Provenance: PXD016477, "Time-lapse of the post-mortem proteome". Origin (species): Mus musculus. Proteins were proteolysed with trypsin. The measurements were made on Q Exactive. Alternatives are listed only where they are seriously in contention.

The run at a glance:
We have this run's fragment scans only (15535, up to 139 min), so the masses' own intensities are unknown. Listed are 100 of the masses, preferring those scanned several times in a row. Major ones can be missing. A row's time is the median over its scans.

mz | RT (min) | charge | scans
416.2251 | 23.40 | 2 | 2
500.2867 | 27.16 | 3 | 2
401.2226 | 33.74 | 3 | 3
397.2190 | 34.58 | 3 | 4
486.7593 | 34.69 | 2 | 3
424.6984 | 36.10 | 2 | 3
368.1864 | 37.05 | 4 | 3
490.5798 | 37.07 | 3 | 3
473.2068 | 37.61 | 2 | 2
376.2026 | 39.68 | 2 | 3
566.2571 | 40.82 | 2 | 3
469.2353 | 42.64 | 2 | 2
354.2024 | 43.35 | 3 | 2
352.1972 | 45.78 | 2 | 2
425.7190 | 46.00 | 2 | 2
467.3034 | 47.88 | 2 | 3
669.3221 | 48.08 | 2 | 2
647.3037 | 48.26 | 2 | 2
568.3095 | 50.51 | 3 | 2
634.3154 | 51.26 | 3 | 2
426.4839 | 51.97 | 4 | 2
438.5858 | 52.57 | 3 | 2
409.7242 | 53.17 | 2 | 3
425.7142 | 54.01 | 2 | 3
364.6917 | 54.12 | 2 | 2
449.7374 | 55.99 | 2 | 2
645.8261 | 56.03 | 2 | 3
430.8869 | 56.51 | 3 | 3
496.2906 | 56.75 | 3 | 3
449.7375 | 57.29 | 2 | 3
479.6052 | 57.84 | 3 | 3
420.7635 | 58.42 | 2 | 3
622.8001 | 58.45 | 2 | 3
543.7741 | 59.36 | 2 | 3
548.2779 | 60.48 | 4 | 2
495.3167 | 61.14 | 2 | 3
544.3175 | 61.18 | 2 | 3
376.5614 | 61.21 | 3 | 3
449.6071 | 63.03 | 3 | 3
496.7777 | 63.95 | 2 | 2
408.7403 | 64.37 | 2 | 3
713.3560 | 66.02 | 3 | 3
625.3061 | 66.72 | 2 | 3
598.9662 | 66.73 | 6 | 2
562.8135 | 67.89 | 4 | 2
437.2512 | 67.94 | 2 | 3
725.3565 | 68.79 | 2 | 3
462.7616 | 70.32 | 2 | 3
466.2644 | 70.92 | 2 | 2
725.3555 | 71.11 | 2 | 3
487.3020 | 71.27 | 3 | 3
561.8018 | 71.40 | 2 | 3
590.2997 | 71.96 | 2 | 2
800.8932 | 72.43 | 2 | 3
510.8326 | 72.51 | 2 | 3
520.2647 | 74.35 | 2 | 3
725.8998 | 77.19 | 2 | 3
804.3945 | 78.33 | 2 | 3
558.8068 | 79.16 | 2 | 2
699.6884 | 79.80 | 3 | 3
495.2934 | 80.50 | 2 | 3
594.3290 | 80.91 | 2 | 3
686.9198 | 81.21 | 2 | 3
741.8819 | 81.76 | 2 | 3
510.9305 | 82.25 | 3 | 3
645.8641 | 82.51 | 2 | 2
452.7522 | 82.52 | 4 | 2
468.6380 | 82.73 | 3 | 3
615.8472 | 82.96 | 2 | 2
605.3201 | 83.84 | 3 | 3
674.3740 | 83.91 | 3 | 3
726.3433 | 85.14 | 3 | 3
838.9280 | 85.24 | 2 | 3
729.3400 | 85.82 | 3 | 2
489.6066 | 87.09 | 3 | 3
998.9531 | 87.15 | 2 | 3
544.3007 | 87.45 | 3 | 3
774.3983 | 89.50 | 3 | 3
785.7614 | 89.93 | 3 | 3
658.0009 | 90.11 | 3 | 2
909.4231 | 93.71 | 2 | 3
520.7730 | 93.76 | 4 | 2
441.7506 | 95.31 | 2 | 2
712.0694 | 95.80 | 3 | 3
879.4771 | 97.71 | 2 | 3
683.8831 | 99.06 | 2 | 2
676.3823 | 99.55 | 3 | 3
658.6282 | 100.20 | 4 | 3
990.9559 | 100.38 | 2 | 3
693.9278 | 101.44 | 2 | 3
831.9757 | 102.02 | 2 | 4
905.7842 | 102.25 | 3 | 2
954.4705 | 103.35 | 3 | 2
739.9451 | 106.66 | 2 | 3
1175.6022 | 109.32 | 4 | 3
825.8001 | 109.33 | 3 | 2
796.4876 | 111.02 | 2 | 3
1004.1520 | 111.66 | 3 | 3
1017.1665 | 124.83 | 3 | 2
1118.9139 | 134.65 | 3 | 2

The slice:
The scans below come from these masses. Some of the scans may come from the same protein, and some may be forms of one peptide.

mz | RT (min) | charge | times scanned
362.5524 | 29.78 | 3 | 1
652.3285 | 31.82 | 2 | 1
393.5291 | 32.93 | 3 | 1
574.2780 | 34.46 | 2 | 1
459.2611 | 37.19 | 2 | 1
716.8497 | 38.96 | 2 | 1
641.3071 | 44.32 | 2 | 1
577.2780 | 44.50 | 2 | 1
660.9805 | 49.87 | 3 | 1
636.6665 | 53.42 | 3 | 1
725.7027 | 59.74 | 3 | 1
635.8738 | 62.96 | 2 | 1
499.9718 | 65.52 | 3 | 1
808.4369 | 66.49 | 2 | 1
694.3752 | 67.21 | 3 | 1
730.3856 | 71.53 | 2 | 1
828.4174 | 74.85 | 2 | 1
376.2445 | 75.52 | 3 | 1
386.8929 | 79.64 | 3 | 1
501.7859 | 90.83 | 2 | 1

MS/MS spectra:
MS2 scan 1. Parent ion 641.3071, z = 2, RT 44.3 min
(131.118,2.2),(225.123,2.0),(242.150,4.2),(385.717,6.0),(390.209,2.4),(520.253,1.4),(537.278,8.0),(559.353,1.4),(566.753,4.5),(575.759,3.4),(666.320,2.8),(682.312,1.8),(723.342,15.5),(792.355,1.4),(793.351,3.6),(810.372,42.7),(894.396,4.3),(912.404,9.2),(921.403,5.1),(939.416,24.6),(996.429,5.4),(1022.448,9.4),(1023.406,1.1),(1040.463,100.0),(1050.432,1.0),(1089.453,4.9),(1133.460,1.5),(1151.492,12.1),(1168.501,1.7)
Fragment ions:
* 225.123 = b2-NH3
* 242.150 = b2
* 390.209 = y3
* 520.253 = y4-NH3
* 537.278 = y4
* 575.759 = y10-H2O 2+
* 666.320 = y5
* 723.342 = y6
* 793.351 = y7-NH3
* 810.372 = y7
* 921.403 = y8-H2O
* 939.416 = y8
* 1022.448 = y9-H2O
* 1040.463 = y9
* 1151.492 = y10-NH3
Putative peptide: LQTESGEFSRQ
Chance of being right: 99%
From: Myosin-2 (Myh2, G3UW82)

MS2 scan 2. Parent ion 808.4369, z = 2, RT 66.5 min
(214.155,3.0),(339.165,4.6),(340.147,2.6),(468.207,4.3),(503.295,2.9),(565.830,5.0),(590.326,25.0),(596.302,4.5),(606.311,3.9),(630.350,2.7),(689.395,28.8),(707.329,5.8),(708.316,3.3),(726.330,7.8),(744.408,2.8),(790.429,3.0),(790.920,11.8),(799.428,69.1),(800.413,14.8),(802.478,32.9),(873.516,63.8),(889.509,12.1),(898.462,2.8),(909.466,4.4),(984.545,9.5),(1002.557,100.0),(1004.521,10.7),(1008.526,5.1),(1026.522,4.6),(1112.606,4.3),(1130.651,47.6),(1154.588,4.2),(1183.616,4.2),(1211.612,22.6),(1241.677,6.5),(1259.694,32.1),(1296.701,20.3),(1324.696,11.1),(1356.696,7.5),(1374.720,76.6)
Fragment ions:
* 214.155 = a2
* 339.165 = b3-H2O
* 340.147 = b3-NH3
* 468.207 = b4-H2O
* 503.295 = y4
* 565.830 = y10 2+
* 590.326 = y5
* 596.302 = b5-H2O
* 630.350 = y11 2+
* 689.395 = y6
* 726.330 = b6-NH3
* 744.408 = y13 2+
* 799.428 = p-H2O 2+
* 802.478 = y7
* 873.516 = y8
* 909.466 = b8-H2O
* 984.545 = y9-H2O
* 1002.557 = y9
* 1130.651 = y10
* 1241.677 = y11-H2O
* 1259.694 = y11
* 1374.720 = y12
Putative peptide: QLDEKEALVSQLSR
Chance of being right: 99%
From: Myosin-2 (Myh2, G3UW82)

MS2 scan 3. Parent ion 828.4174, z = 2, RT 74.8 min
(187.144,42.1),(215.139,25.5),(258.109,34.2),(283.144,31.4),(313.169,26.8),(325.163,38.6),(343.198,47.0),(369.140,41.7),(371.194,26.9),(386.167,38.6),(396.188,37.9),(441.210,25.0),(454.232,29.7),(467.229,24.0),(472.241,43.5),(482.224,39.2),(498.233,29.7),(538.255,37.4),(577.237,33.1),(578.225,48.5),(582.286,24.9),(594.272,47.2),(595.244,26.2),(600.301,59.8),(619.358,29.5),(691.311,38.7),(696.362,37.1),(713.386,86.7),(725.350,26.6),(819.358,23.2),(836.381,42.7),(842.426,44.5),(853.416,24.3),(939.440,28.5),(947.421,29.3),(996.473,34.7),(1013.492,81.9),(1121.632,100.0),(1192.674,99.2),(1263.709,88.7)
Fragment ions:
* 187.144 = a2
* 215.139 = b2
* 343.198 = b3
* 371.194 = int(LQE)
* 386.167 = int(QEQ)
* 441.210 = int(PNTQ)
* 454.232 = b4-H2O
* 472.241 = b4
* 582.286 = b5-H2O
* 600.301 = b5
* 696.362 = b6-NH3
* 713.386 = b6
* 842.426 = b7
* 939.440 = b8-NH3
* 996.473 = b9-NH3
* 1013.492 = b9
Putative peptide: TLQEQLENGPNTQLA
Chance of being right: 99%
From: Ribosome-binding protein 1 (Rrbp1, Q99PL5)

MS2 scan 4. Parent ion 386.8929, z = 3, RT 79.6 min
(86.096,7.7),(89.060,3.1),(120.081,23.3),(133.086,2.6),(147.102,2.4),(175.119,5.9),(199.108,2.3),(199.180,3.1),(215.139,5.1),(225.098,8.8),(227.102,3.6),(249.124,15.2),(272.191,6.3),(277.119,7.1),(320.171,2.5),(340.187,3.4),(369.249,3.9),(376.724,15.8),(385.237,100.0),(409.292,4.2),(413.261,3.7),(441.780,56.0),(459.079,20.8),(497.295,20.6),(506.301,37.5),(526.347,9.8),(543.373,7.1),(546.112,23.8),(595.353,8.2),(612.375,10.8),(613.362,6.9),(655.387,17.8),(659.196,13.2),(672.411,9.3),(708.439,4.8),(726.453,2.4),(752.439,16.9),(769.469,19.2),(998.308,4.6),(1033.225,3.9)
Fragment ions:
* 86.096 = imm. L/I
* 120.081 = imm. F
* 175.119 = y1
* 199.108 = int(PE-CO)
* 227.102 = int(PE)
* 249.124 = a2
* 272.191 = y4 2+
* 277.119 = b2
* 340.187 = int(ELP)
* 376.724 = y6-NH3 2+
* 385.237 = y6 2+
* 413.261 = y3-NH3
* 441.780 = y7 2+
* 497.295 = y8-H2O 2+
* 506.301 = y8 2+
* 526.347 = y4-NH3
* 543.373 = y4
* 595.353 = int(PELVR)
* 655.387 = y5-NH3
* 672.411 = y5
* 752.439 = y6-NH3
* 769.469 = y6
Putative peptide: FELPELVRR
Chance of being right: 99%
From: BTB/POZ domain-containing protein KCTD12 (Kctd12, Q6WVG3)

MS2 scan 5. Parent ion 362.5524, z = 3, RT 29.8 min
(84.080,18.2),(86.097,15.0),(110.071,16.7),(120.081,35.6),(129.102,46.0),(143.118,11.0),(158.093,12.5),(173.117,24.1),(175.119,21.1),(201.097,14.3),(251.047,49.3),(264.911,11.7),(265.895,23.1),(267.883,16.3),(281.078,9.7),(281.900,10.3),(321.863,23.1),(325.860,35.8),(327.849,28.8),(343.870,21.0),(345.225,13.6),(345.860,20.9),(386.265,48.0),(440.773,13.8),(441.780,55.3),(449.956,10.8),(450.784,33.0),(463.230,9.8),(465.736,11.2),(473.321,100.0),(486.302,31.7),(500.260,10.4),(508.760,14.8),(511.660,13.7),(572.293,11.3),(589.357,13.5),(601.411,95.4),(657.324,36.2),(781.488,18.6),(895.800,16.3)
Fragment ions:
* 84.080 = imm. K-NH3
* 86.097 = imm. L/I
* 129.102 = y1-H2O
* 158.093 = a2
* 386.265 = y7 2+
* 441.780 = y8-H2O 2+
* 450.784 = y8 2+
* 473.321 = y4
* 486.302 = y9 2+
* 601.411 = y5
Putative peptide: NAEAVKGLRK
Chance of being right: 99%
From: Myosin-2 (Myh2, G3UW82) (or a close relative)

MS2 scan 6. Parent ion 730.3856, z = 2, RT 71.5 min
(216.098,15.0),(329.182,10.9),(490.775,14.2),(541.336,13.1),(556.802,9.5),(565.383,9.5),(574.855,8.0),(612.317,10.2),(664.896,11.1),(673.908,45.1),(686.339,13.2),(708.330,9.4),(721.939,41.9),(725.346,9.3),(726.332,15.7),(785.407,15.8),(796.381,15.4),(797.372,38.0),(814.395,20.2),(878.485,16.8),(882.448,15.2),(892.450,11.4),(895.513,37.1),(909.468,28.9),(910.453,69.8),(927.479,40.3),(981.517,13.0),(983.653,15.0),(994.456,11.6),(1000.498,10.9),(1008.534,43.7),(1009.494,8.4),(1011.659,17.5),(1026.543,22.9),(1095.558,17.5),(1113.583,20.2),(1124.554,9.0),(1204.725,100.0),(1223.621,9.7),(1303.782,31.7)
Fragment ions:
* 216.098 = int(SQ)
* 329.182 = a3
* 612.317 = b11-H2O 2+
* 725.346 = b6-H2O
* 726.332 = b6-NH3
* 796.381 = b7-H2O
* 797.372 = b7-NH3
* 814.395 = b7
* 909.468 = b8-H2O
* 910.453 = b8-NH3
* 927.479 = b8
* 1008.534 = b9-H2O
* 1026.543 = b9
* 1095.558 = b10-H2O
* 1113.583 = b10
* 1223.621 = b11-H2O
Putative peptide: QLDEKEALVSQLS
Chance of being right: 90%
From: Myosin-2 (Myh2, G3UW82)

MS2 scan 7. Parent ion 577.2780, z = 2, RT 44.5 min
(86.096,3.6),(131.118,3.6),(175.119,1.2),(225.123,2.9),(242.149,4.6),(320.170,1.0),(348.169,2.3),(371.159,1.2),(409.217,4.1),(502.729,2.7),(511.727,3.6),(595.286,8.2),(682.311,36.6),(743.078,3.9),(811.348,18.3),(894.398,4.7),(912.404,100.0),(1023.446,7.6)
Relative to scan 1, this peptide measures about 128.06 Da lighter. Recurring here: scan 1's b2. Shifted by that mass: scan 1's y4 to 409.217 (y3 here), y6 to 595.286 (y5 here), y7 to 682.311 (y6 here), y8 to 811.348 (y7 here), y9 to 912.404 (y8 here).
Fragment ions:
* 86.096 = imm. L/I
* 175.119 = y1
* 225.123 = b2-NH3
* 242.149 = b2
* 409.217 = y3
* 511.727 = y9-H2O 2+
* 595.286 = y5
* 682.311 = y6
* 811.348 = y7
* 894.398 = y8-H2O
* 912.404 = y8
* 1023.446 = y9-NH3
Putative peptide: LQTESGEFSR
Chance of being right: 99%
From: Myosin-2 (Myh2, G3UW82)

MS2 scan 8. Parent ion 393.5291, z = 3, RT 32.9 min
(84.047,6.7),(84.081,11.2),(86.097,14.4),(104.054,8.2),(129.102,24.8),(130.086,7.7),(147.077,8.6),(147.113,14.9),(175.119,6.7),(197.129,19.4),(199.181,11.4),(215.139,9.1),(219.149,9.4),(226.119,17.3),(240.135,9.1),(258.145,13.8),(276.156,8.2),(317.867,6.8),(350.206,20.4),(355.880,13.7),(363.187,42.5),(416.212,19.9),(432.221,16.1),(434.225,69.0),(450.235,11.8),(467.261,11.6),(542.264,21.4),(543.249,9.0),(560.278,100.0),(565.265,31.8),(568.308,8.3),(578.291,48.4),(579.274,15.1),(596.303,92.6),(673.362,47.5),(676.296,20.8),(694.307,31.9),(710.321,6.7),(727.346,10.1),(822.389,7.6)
Fragment ions:
* 84.081 = imm. K-NH3
* 86.097 = imm. L/I
* 104.054 = imm. M
* 129.102 = y1-H2O
* 130.086 = y1-NH3
* 147.113 = y1
* 215.139 = a2
* 258.145 = y2-H2O
* 276.156 = y2
* 363.187 = y3
* 416.212 = y4-H2O
* 434.225 = y4
* 467.261 = b4-H2O
* 565.265 = y5
* 596.303 = b5-H2O
* 676.296 = y6-H2O
* 694.307 = y6
* 727.346 = b6-H2O
Putative peptide: ELNKEMASEK
Chance of being right: 99%
From: Ribosome-binding protein 1 (Rrbp1, Q99PL5)

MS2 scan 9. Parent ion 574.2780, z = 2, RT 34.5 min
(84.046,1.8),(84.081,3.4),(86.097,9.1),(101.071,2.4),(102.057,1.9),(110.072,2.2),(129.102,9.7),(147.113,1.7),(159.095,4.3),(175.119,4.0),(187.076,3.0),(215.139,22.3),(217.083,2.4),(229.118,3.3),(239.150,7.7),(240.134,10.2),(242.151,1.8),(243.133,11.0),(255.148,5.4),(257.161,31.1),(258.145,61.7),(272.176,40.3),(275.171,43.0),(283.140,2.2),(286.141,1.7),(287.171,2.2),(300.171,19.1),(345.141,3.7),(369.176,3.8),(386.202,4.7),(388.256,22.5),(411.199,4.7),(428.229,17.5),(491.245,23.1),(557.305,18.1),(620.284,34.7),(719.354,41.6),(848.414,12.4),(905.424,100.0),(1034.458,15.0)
Fragment ions:
* 84.081 = imm. K-NH3
* 86.097 = imm. L/I
* 101.071 = imm. Q
* 129.102 = y1-H2O
* 147.113 = y1
* 215.139 = a2
* 217.083 = int(ES)
* 229.118 = int(EV)
* 243.133 = b2
* 257.161 = y2-H2O
* 258.145 = y2-NH3
* 275.171 = y2
* 286.141 = int(GEV)
* 345.141 = int(SEQ)
* 386.202 = y3-H2O
* 491.245 = y4
* 620.284 = y5
* 719.354 = y6
* 848.414 = y7
* 905.424 = y8
* 1034.458 = y9
Putative peptide: LEGEVESEQK
Chance of being right: 99%
From: Myosin-2 (Myh2, G3UW82)

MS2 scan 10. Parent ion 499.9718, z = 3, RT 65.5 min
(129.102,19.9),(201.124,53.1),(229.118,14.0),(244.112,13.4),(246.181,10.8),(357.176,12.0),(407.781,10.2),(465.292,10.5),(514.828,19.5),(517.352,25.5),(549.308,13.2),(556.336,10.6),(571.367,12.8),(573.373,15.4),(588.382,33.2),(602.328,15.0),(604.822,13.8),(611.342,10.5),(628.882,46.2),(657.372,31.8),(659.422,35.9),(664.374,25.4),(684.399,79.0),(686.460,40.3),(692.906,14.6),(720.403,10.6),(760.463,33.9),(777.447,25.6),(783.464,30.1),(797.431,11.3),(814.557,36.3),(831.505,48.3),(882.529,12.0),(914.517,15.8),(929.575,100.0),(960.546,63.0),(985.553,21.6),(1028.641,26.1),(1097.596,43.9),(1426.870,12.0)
Fragment ions:
* 129.102 = y1-H2O
* 201.124 = int(DL-CO)
* 229.118 = int(DL)
* 246.181 = y2
* 357.176 = b3
* 407.781 = y7 2+
* 465.292 = y8 2+
* 514.828 = y9 2+
* 556.336 = y5-NH3
* 571.367 = y10 2+
* 573.373 = y5
* 628.882 = y11 2+
* 684.399 = y12-NH3 2+
* 686.460 = y6
* 692.906 = y12 2+
* 814.557 = y7
* 929.575 = y8
* 1028.641 = y9
Putative peptide: LQDLVDKLQAKVK
Chance of being right: 99%
From: Myosin-2 (Myh2, G3UW82) (or a close relative)

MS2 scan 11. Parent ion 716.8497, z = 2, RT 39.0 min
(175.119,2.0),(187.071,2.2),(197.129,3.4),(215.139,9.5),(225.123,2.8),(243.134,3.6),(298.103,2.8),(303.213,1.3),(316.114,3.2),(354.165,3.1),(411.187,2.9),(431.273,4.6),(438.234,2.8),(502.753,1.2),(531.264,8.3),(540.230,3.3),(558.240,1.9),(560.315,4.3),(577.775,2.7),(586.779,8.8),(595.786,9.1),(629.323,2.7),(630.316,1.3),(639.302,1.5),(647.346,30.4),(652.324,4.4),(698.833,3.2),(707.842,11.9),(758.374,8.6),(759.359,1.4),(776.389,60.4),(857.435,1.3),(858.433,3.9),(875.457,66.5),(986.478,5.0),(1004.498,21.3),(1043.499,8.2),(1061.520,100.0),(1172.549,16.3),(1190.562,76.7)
Compared with scan 9, this peptide measures about 285.14 Da heavier. Shifted by that mass: that scan's y2 to 560.315 (y4 here), y4 to 776.389 (y6 here), y6 to 1004.498 (y8 here), y8 to 1190.562 (y10 here).
Fragment ions:
* 175.119 = y1
* 187.071 = int(EG)
* 215.139 = a2
* 225.123 = b2-H2O
* 243.134 = b2
* 298.103 = int(EGE-H2O)
* 303.213 = y2
* 316.114 = int(EGE)
* 354.165 = b3-H2O
* 411.187 = b4-H2O
* 431.273 = y3
* 438.234 = y7 2+
* 502.753 = y8 2+
* 531.264 = y9 2+
* 540.230 = b5-H2O
* 558.240 = b5
* 560.315 = y4
* 586.779 = y10-H2O 2+
* 595.786 = y10 2+
* 630.316 = y5-NH3
* 639.302 = b6-H2O
* 647.346 = y5
* 652.324 = y11 2+
* 707.842 = p-H2O 2+
* 758.374 = y6-H2O
* 759.359 = y6-NH3
* 776.389 = y6
* 858.433 = y7-NH3
* 875.457 = y7
* 1004.498 = y8
* 1061.520 = y9
* 1172.549 = y10-H2O
* 1190.562 = y10
Putative peptide: ELEGEVESEQKR
Chance of being right: 99%
From: Myosin-2 (Myh2, G3UW82)

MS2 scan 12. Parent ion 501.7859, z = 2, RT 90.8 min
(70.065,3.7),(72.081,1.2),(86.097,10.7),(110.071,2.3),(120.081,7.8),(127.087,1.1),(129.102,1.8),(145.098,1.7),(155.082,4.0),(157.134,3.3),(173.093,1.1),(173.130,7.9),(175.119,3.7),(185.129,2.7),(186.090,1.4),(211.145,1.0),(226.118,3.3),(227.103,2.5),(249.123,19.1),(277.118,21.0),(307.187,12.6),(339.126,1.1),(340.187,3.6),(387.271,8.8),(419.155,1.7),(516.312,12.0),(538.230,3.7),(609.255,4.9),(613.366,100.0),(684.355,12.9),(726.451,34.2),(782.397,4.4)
Against scan 4, the neutral mass is about 156.10 Da lighter. The peaks in common include that scan's b2 and y1. Shifted by that mass, divided by the ion's charge: scan 4's y4 to 387.271 (y3 here), y5 to 516.312 (y4 here), y6 to 613.366 (y5 here), y6 2+ to 307.187 (y5 2+ here).
Fragment ions:
* 70.065 = imm. P
* 72.081 = imm. V
* 86.097 = imm. L/I
* 120.081 = imm. F
* 175.119 = y1
* 211.145 = int(LP)
* 227.103 = int(PE)
* 249.123 = a2
* 277.118 = b2
* 307.187 = y5 2+
* 340.187 = int(ELP)
* 387.271 = y3
* 516.312 = y4
* 613.366 = y5
* 726.451 = y6
Putative peptide: FELPELVR
Chance of being right: 99%
From: BTB/POZ domain-containing protein KCTD12 (Kctd12, Q6WVG3)

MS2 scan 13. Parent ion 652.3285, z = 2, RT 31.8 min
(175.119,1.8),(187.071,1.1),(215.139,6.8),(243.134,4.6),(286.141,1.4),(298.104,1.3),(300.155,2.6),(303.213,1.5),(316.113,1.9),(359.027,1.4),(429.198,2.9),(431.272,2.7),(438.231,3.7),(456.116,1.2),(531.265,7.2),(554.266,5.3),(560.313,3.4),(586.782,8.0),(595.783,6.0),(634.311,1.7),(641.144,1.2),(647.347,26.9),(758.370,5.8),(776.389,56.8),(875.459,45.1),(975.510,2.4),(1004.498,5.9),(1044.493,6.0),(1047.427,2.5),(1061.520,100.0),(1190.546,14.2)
Compared with scan 11, the neutral mass is about 129.04 Da lighter. Recurring here: that scan's y5, y6, y7, y7 2+, y8, y9, y9 2+ and y10 2+. Shifted by that mass: that scan's b5 to 429.198 (b4 here).
Fragment ions:
* 175.119 = y1
* 187.071 = int(EG)
* 215.139 = a2
* 243.134 = b2
* 286.141 = int(GEV)
* 298.104 = int(EGE-H2O)
* 300.155 = b3
* 303.213 = y2
* 316.113 = int(EGE)
* 429.198 = b4
* 431.272 = y3
* 438.231 = y7 2+
* 531.265 = y9 2+
* 560.313 = y4
* 586.782 = y10-H2O 2+
* 595.783 = y10 2+
* 647.347 = y5
* 758.370 = y6-H2O
* 776.389 = y6
* 875.459 = y7
* 1004.498 = y8
* 1044.493 = y9-NH3
* 1061.520 = y9
Putative peptide: LEGEVESEQKR
Chance of being right: 99%
From: Myosin-2 (Myh2, G3UW82)

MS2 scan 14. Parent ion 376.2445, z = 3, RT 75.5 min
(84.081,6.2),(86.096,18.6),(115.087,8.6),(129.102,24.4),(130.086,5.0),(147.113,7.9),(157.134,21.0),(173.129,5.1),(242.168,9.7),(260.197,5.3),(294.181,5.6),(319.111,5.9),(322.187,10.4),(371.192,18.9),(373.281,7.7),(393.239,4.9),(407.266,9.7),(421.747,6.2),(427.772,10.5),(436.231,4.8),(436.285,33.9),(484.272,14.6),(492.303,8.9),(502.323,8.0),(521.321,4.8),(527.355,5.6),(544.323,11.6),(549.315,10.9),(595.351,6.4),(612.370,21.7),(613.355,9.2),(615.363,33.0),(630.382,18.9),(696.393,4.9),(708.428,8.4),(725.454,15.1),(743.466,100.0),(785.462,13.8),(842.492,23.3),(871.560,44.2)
Fragment ions:
* 84.081 = imm. K-NH3
* 86.096 = imm. L/I
* 115.087 = a2
* 129.102 = y1-H2O
* 130.086 = y1-NH3
* 147.113 = y1
* 260.197 = y2
* 371.192 = int(LQE)
* 373.281 = y3
* 427.772 = y7-NH3 2+
* 436.285 = y7 2+
* 502.323 = y4
* 612.370 = y5-H2O
* 613.355 = y5-NH3
* 630.382 = y5
* 725.454 = y6-H2O
* 743.466 = y6
* 871.560 = y7
Putative peptide: AAIKLQELLK
Chance of being right: 99%
From: Ribosome-binding protein 1 (Rrbp1, Q99PL5)

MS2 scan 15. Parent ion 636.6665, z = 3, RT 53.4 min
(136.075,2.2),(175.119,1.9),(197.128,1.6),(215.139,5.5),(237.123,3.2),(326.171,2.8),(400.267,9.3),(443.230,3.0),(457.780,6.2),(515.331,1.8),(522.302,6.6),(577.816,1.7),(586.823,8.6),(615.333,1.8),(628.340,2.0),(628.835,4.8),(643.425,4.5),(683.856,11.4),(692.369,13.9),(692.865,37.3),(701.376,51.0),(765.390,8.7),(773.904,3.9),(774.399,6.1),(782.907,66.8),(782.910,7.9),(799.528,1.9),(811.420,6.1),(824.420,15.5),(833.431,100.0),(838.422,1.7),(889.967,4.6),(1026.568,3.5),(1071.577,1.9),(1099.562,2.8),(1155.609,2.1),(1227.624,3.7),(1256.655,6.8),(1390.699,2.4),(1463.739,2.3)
Fragment ions:
* 136.075 = imm. Y
* 175.119 = y1
* 215.139 = a2
* 326.171 = b3-H2O
* 400.267 = y6 2+
* 457.780 = y7 2+
* 515.331 = y4
* 522.302 = y8 2+
* 577.816 = y9-H2O 2+
* 586.823 = y9 2+
* 628.340 = y10-H2O 2+
* 628.835 = y10-NH3 2+
* 643.425 = y5
* 692.369 = y11-H2O 2+
* 692.865 = y11-NH3 2+
* 701.376 = y11 2+
* 773.904 = y12-H2O 2+
* 774.399 = y12-NH3 2+
* 782.907 = y12 2+
* 799.528 = y6
* 824.420 = y13-H2O 2+
* 833.431 = y13 2+
* 889.967 = y14 2+
* 1026.568 = y8-NH3
* 1155.609 = y9-NH3
* 1256.655 = y10-NH3
Putative peptide: ELTYQTEEDRKNILR
Chance of being right: 50%
Other possibilities: ELTYQTEEDRKNLLR, probability 50%
From: Myosin-2 (Myh2, G3UW82) (or a close relative)

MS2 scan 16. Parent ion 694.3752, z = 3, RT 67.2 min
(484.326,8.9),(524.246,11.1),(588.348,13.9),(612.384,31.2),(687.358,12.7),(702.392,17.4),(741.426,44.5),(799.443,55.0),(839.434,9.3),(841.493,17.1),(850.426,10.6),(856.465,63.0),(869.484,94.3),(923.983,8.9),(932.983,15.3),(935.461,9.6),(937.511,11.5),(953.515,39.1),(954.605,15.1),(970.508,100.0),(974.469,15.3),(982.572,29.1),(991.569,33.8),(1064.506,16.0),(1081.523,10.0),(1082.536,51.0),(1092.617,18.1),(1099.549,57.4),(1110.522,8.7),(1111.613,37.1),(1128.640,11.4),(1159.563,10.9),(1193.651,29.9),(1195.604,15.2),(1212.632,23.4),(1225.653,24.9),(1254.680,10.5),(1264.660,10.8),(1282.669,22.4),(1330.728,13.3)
Fragment ions:
* 484.326 = b4
* 588.348 = y5
* 612.384 = b5
* 702.392 = y6
* 741.426 = b6
* 799.443 = y7
* 839.434 = y8-NH3
* 841.493 = a7
* 856.465 = y8
* 869.484 = b7
* 970.508 = y9
* 982.572 = b8
* 1099.549 = y10
* 1111.613 = b9
* 1195.604 = y11-NH3
* 1212.632 = y11
* 1225.653 = b10
* 1254.680 = a11
* 1264.660 = b11-H2O
* 1282.669 = b11
Putative peptide: IRTLQEQLENGPNTQLAR
Chance of being right: 99%
From: Ribosome-binding protein 1 (Rrbp1, Q99PL5)

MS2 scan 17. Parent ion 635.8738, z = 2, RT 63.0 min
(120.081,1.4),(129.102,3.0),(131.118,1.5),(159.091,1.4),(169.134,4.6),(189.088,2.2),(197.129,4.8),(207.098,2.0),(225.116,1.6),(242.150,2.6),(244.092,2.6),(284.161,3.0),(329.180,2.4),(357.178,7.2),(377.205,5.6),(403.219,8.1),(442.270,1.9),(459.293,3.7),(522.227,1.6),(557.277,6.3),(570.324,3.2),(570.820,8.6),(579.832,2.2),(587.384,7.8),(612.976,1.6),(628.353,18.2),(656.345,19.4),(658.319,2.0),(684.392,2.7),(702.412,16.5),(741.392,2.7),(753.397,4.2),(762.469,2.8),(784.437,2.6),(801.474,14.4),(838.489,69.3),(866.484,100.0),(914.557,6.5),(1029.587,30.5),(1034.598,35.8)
Compared with scan 10, the neutral mass is about 227.16 Da lighter. Shared peaks include scan 10's b3. Shifted by that mass: that scan's y6 to 459.293 (y4 here), y7 to 587.384 (y5 here), y8 to 702.412 (y6 here), y9 to 801.474 (y7 here).
Fragment ions:
* 129.102 = y1-H2O
* 242.150 = b2
* 329.180 = a3
* 357.178 = b3
* 442.270 = y4-NH3
* 459.293 = y4
* 570.324 = y10-H2O 2+
* 570.820 = y10-NH3 2+
* 587.384 = y5
* 684.392 = y6-H2O
* 702.412 = y6
* 801.474 = y7
* 914.557 = y8
* 1029.587 = y9
Putative peptide: LQDLVDKLQAK
Chance of being right: 99%
From: Myosin-2 (Myh2, G3UW82) (or a close relative)

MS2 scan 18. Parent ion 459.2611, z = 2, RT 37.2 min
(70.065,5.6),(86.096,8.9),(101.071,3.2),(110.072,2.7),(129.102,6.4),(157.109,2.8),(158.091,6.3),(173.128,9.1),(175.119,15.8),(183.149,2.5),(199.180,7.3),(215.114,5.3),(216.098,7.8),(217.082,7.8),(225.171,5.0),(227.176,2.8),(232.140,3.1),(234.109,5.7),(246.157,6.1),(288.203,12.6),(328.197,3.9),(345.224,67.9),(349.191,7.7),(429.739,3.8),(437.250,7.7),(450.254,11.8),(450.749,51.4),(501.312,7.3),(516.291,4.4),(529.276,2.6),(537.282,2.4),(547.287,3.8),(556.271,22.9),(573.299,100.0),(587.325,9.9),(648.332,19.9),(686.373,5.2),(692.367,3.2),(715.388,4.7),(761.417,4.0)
Fragment ions:
* 86.096 = imm. L/I
* 157.109 = y1-H2O
* 158.091 = y1-NH3
* 175.119 = y1
* 215.114 = y2-NH3
* 232.140 = y2
* 328.197 = y3-NH3
* 345.224 = y3
* 450.254 = p-H2O 2+
* 450.749 = p-NH3 2+
* 529.276 = y5-H2O
* 547.287 = y5
* 556.271 = b5-NH3
* 573.299 = b5
* 648.332 = y6
* 761.417 = y7
Putative peptide: RLTSDLGR
Chance of being right: 99%
From: Ribosome-binding protein 1 (Rrbp1, Q99PL5)

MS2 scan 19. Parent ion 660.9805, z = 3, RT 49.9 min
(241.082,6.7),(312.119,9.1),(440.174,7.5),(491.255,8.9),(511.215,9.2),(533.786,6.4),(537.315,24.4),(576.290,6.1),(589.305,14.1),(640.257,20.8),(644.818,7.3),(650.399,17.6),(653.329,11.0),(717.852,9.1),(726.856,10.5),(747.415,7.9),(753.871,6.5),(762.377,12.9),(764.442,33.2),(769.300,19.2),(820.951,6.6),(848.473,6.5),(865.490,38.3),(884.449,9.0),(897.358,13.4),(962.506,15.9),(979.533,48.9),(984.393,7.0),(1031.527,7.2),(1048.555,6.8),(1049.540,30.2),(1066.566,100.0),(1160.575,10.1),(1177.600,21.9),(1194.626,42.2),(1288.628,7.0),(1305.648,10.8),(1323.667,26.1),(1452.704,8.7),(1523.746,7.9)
Fragment ions:
* 312.119 = b3-NH3
* 440.174 = b4-H2O
* 511.215 = b5-H2O
* 533.786 = y9 2+
* 537.315 = y4
* 589.305 = y10-NH3 2+
* 640.257 = b6-H2O
* 650.399 = y5
* 653.329 = y11-H2O 2+
* 717.852 = y12-H2O 2+
* 726.856 = y12 2+
* 747.415 = y6-NH3
* 753.871 = y13-NH3 2+
* 762.377 = y13 2+
* 764.442 = y6
* 769.300 = b7-H2O
* 865.490 = y7
* 897.358 = b8-H2O
* 962.506 = y8-NH3
* 979.533 = y8
* 984.393 = b9-H2O
* 1048.555 = y9-H2O
* 1049.540 = y9-NH3
* 1066.566 = y9
* 1177.600 = y10-NH3
* 1194.626 = y10
* 1305.648 = y11-H2O
* 1323.667 = y11
* 1452.704 = y12
* 1523.746 = y13
Putative peptide: QAEEAEEQSNTNLSKFR
Chance of being right: 99%
From: Myosin-2 (Myh2, G3UW82)

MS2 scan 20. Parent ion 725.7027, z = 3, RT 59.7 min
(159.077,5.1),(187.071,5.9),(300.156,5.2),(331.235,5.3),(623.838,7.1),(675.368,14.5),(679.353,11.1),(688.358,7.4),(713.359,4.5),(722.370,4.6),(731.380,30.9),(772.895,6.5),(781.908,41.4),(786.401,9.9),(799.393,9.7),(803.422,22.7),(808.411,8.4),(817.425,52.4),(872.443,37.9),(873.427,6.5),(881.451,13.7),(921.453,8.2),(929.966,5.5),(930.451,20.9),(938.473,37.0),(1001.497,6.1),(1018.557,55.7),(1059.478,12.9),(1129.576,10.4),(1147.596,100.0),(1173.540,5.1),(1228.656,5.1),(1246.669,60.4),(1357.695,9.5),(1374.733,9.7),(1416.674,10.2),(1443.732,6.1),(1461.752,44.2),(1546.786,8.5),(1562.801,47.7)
Fragment ions:
* 159.077 = a2
* 187.071 = b2
* 300.156 = b3
* 331.235 = y3
* 623.838 = y11 2+
* 675.368 = y6
* 679.353 = y12-NH3 2+
* 722.370 = y13-H2O 2+
* 731.380 = y13 2+
* 772.895 = y14-H2O 2+
* 781.908 = y14 2+
* 786.401 = y7-NH3
* 803.422 = y7
* 808.411 = y15-H2O 2+
* 817.425 = y15 2+
* 872.443 = y16-H2O 2+
* 881.451 = y16 2+
* 929.966 = y17-NH3 2+
* 938.473 = y17 2+
* 1018.557 = y9
* 1129.576 = y10-H2O
* 1147.596 = y10
* 1228.656 = y11-H2O
* 1246.669 = y11
* 1357.695 = y12-NH3
* 1374.733 = y12
* 1443.732 = y13-H2O
* 1461.752 = y13
* 1562.801 = y14
Putative peptide: DALNQATSQVESKQNTELAK
Chance of being right: 99%
From: Ribosome-binding protein 1 (Rrbp1, Q99PL5)

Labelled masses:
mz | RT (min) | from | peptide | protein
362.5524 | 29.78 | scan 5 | NAEAVKGLRK | Myh2 (or a close relative)
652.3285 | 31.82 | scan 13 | LEGEVESEQKR | Myh2
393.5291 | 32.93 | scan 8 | ELNKEMASEK | Rrbp1
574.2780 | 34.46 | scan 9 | LEGEVESEQK | Myh2
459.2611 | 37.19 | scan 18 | RLTSDLGR | Rrbp1
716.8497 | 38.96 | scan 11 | ELEGEVESEQKR | Myh2
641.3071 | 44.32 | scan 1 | LQTESGEFSRQ | Myh2
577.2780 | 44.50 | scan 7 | LQTESGEFSR | Myh2
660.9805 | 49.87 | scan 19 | QAEEAEEQSNTNLSKFR | Myh2
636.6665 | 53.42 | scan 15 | ELTYQTEEDRKNILR (I or L uncertain) | Myh2 (or a close relative)
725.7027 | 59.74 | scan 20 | DALNQATSQVESKQNTELAK | Rrbp1
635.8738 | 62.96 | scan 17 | LQDLVDKLQAK | Myh2 (or a close relative)
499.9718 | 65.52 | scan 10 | LQDLVDKLQAKVK | Myh2 (or a close relative)
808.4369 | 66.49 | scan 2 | QLDEKEALVSQLSR | Myh2
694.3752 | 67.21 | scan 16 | IRTLQEQLENGPNTQLAR | Rrbp1
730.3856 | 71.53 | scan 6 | QLDEKEALVSQLS | Myh2
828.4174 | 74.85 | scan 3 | TLQEQLENGPNTQLA | Rrbp1
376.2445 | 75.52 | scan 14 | AAIKLQELLK | Rrbp1
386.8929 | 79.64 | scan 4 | FELPELVRR | Kctd12
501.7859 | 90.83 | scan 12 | FELPELVR | Kctd12

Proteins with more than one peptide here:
- Scans 1, 2, 5, 6, 7, 9, 10, 11, 13, 15, 17 and 19: 12 peptides of Myosin-2 (Myh2, G3UW82). These scans cover residues 1287-1310, 1828-1849, 1856-1883 and 1888-1904 of its 1942 residues. 4 of the peptides could also come from a close relative.
- Scans 3, 8, 14, 16, 18 and 20: 6 peptides of Ribosome-binding protein 1 (Rrbp1, Q99PL5). These scans cover residues 928-937, 983-1000, 1010-1029 and 1553-1570 of its 1605 residues.
- Scans 4 and 12: 2 peptides of BTB/POZ domain-containing protein KCTD12 (Kctd12, Q6WVG3). These scans cover residues 120-128 of its 327 residues.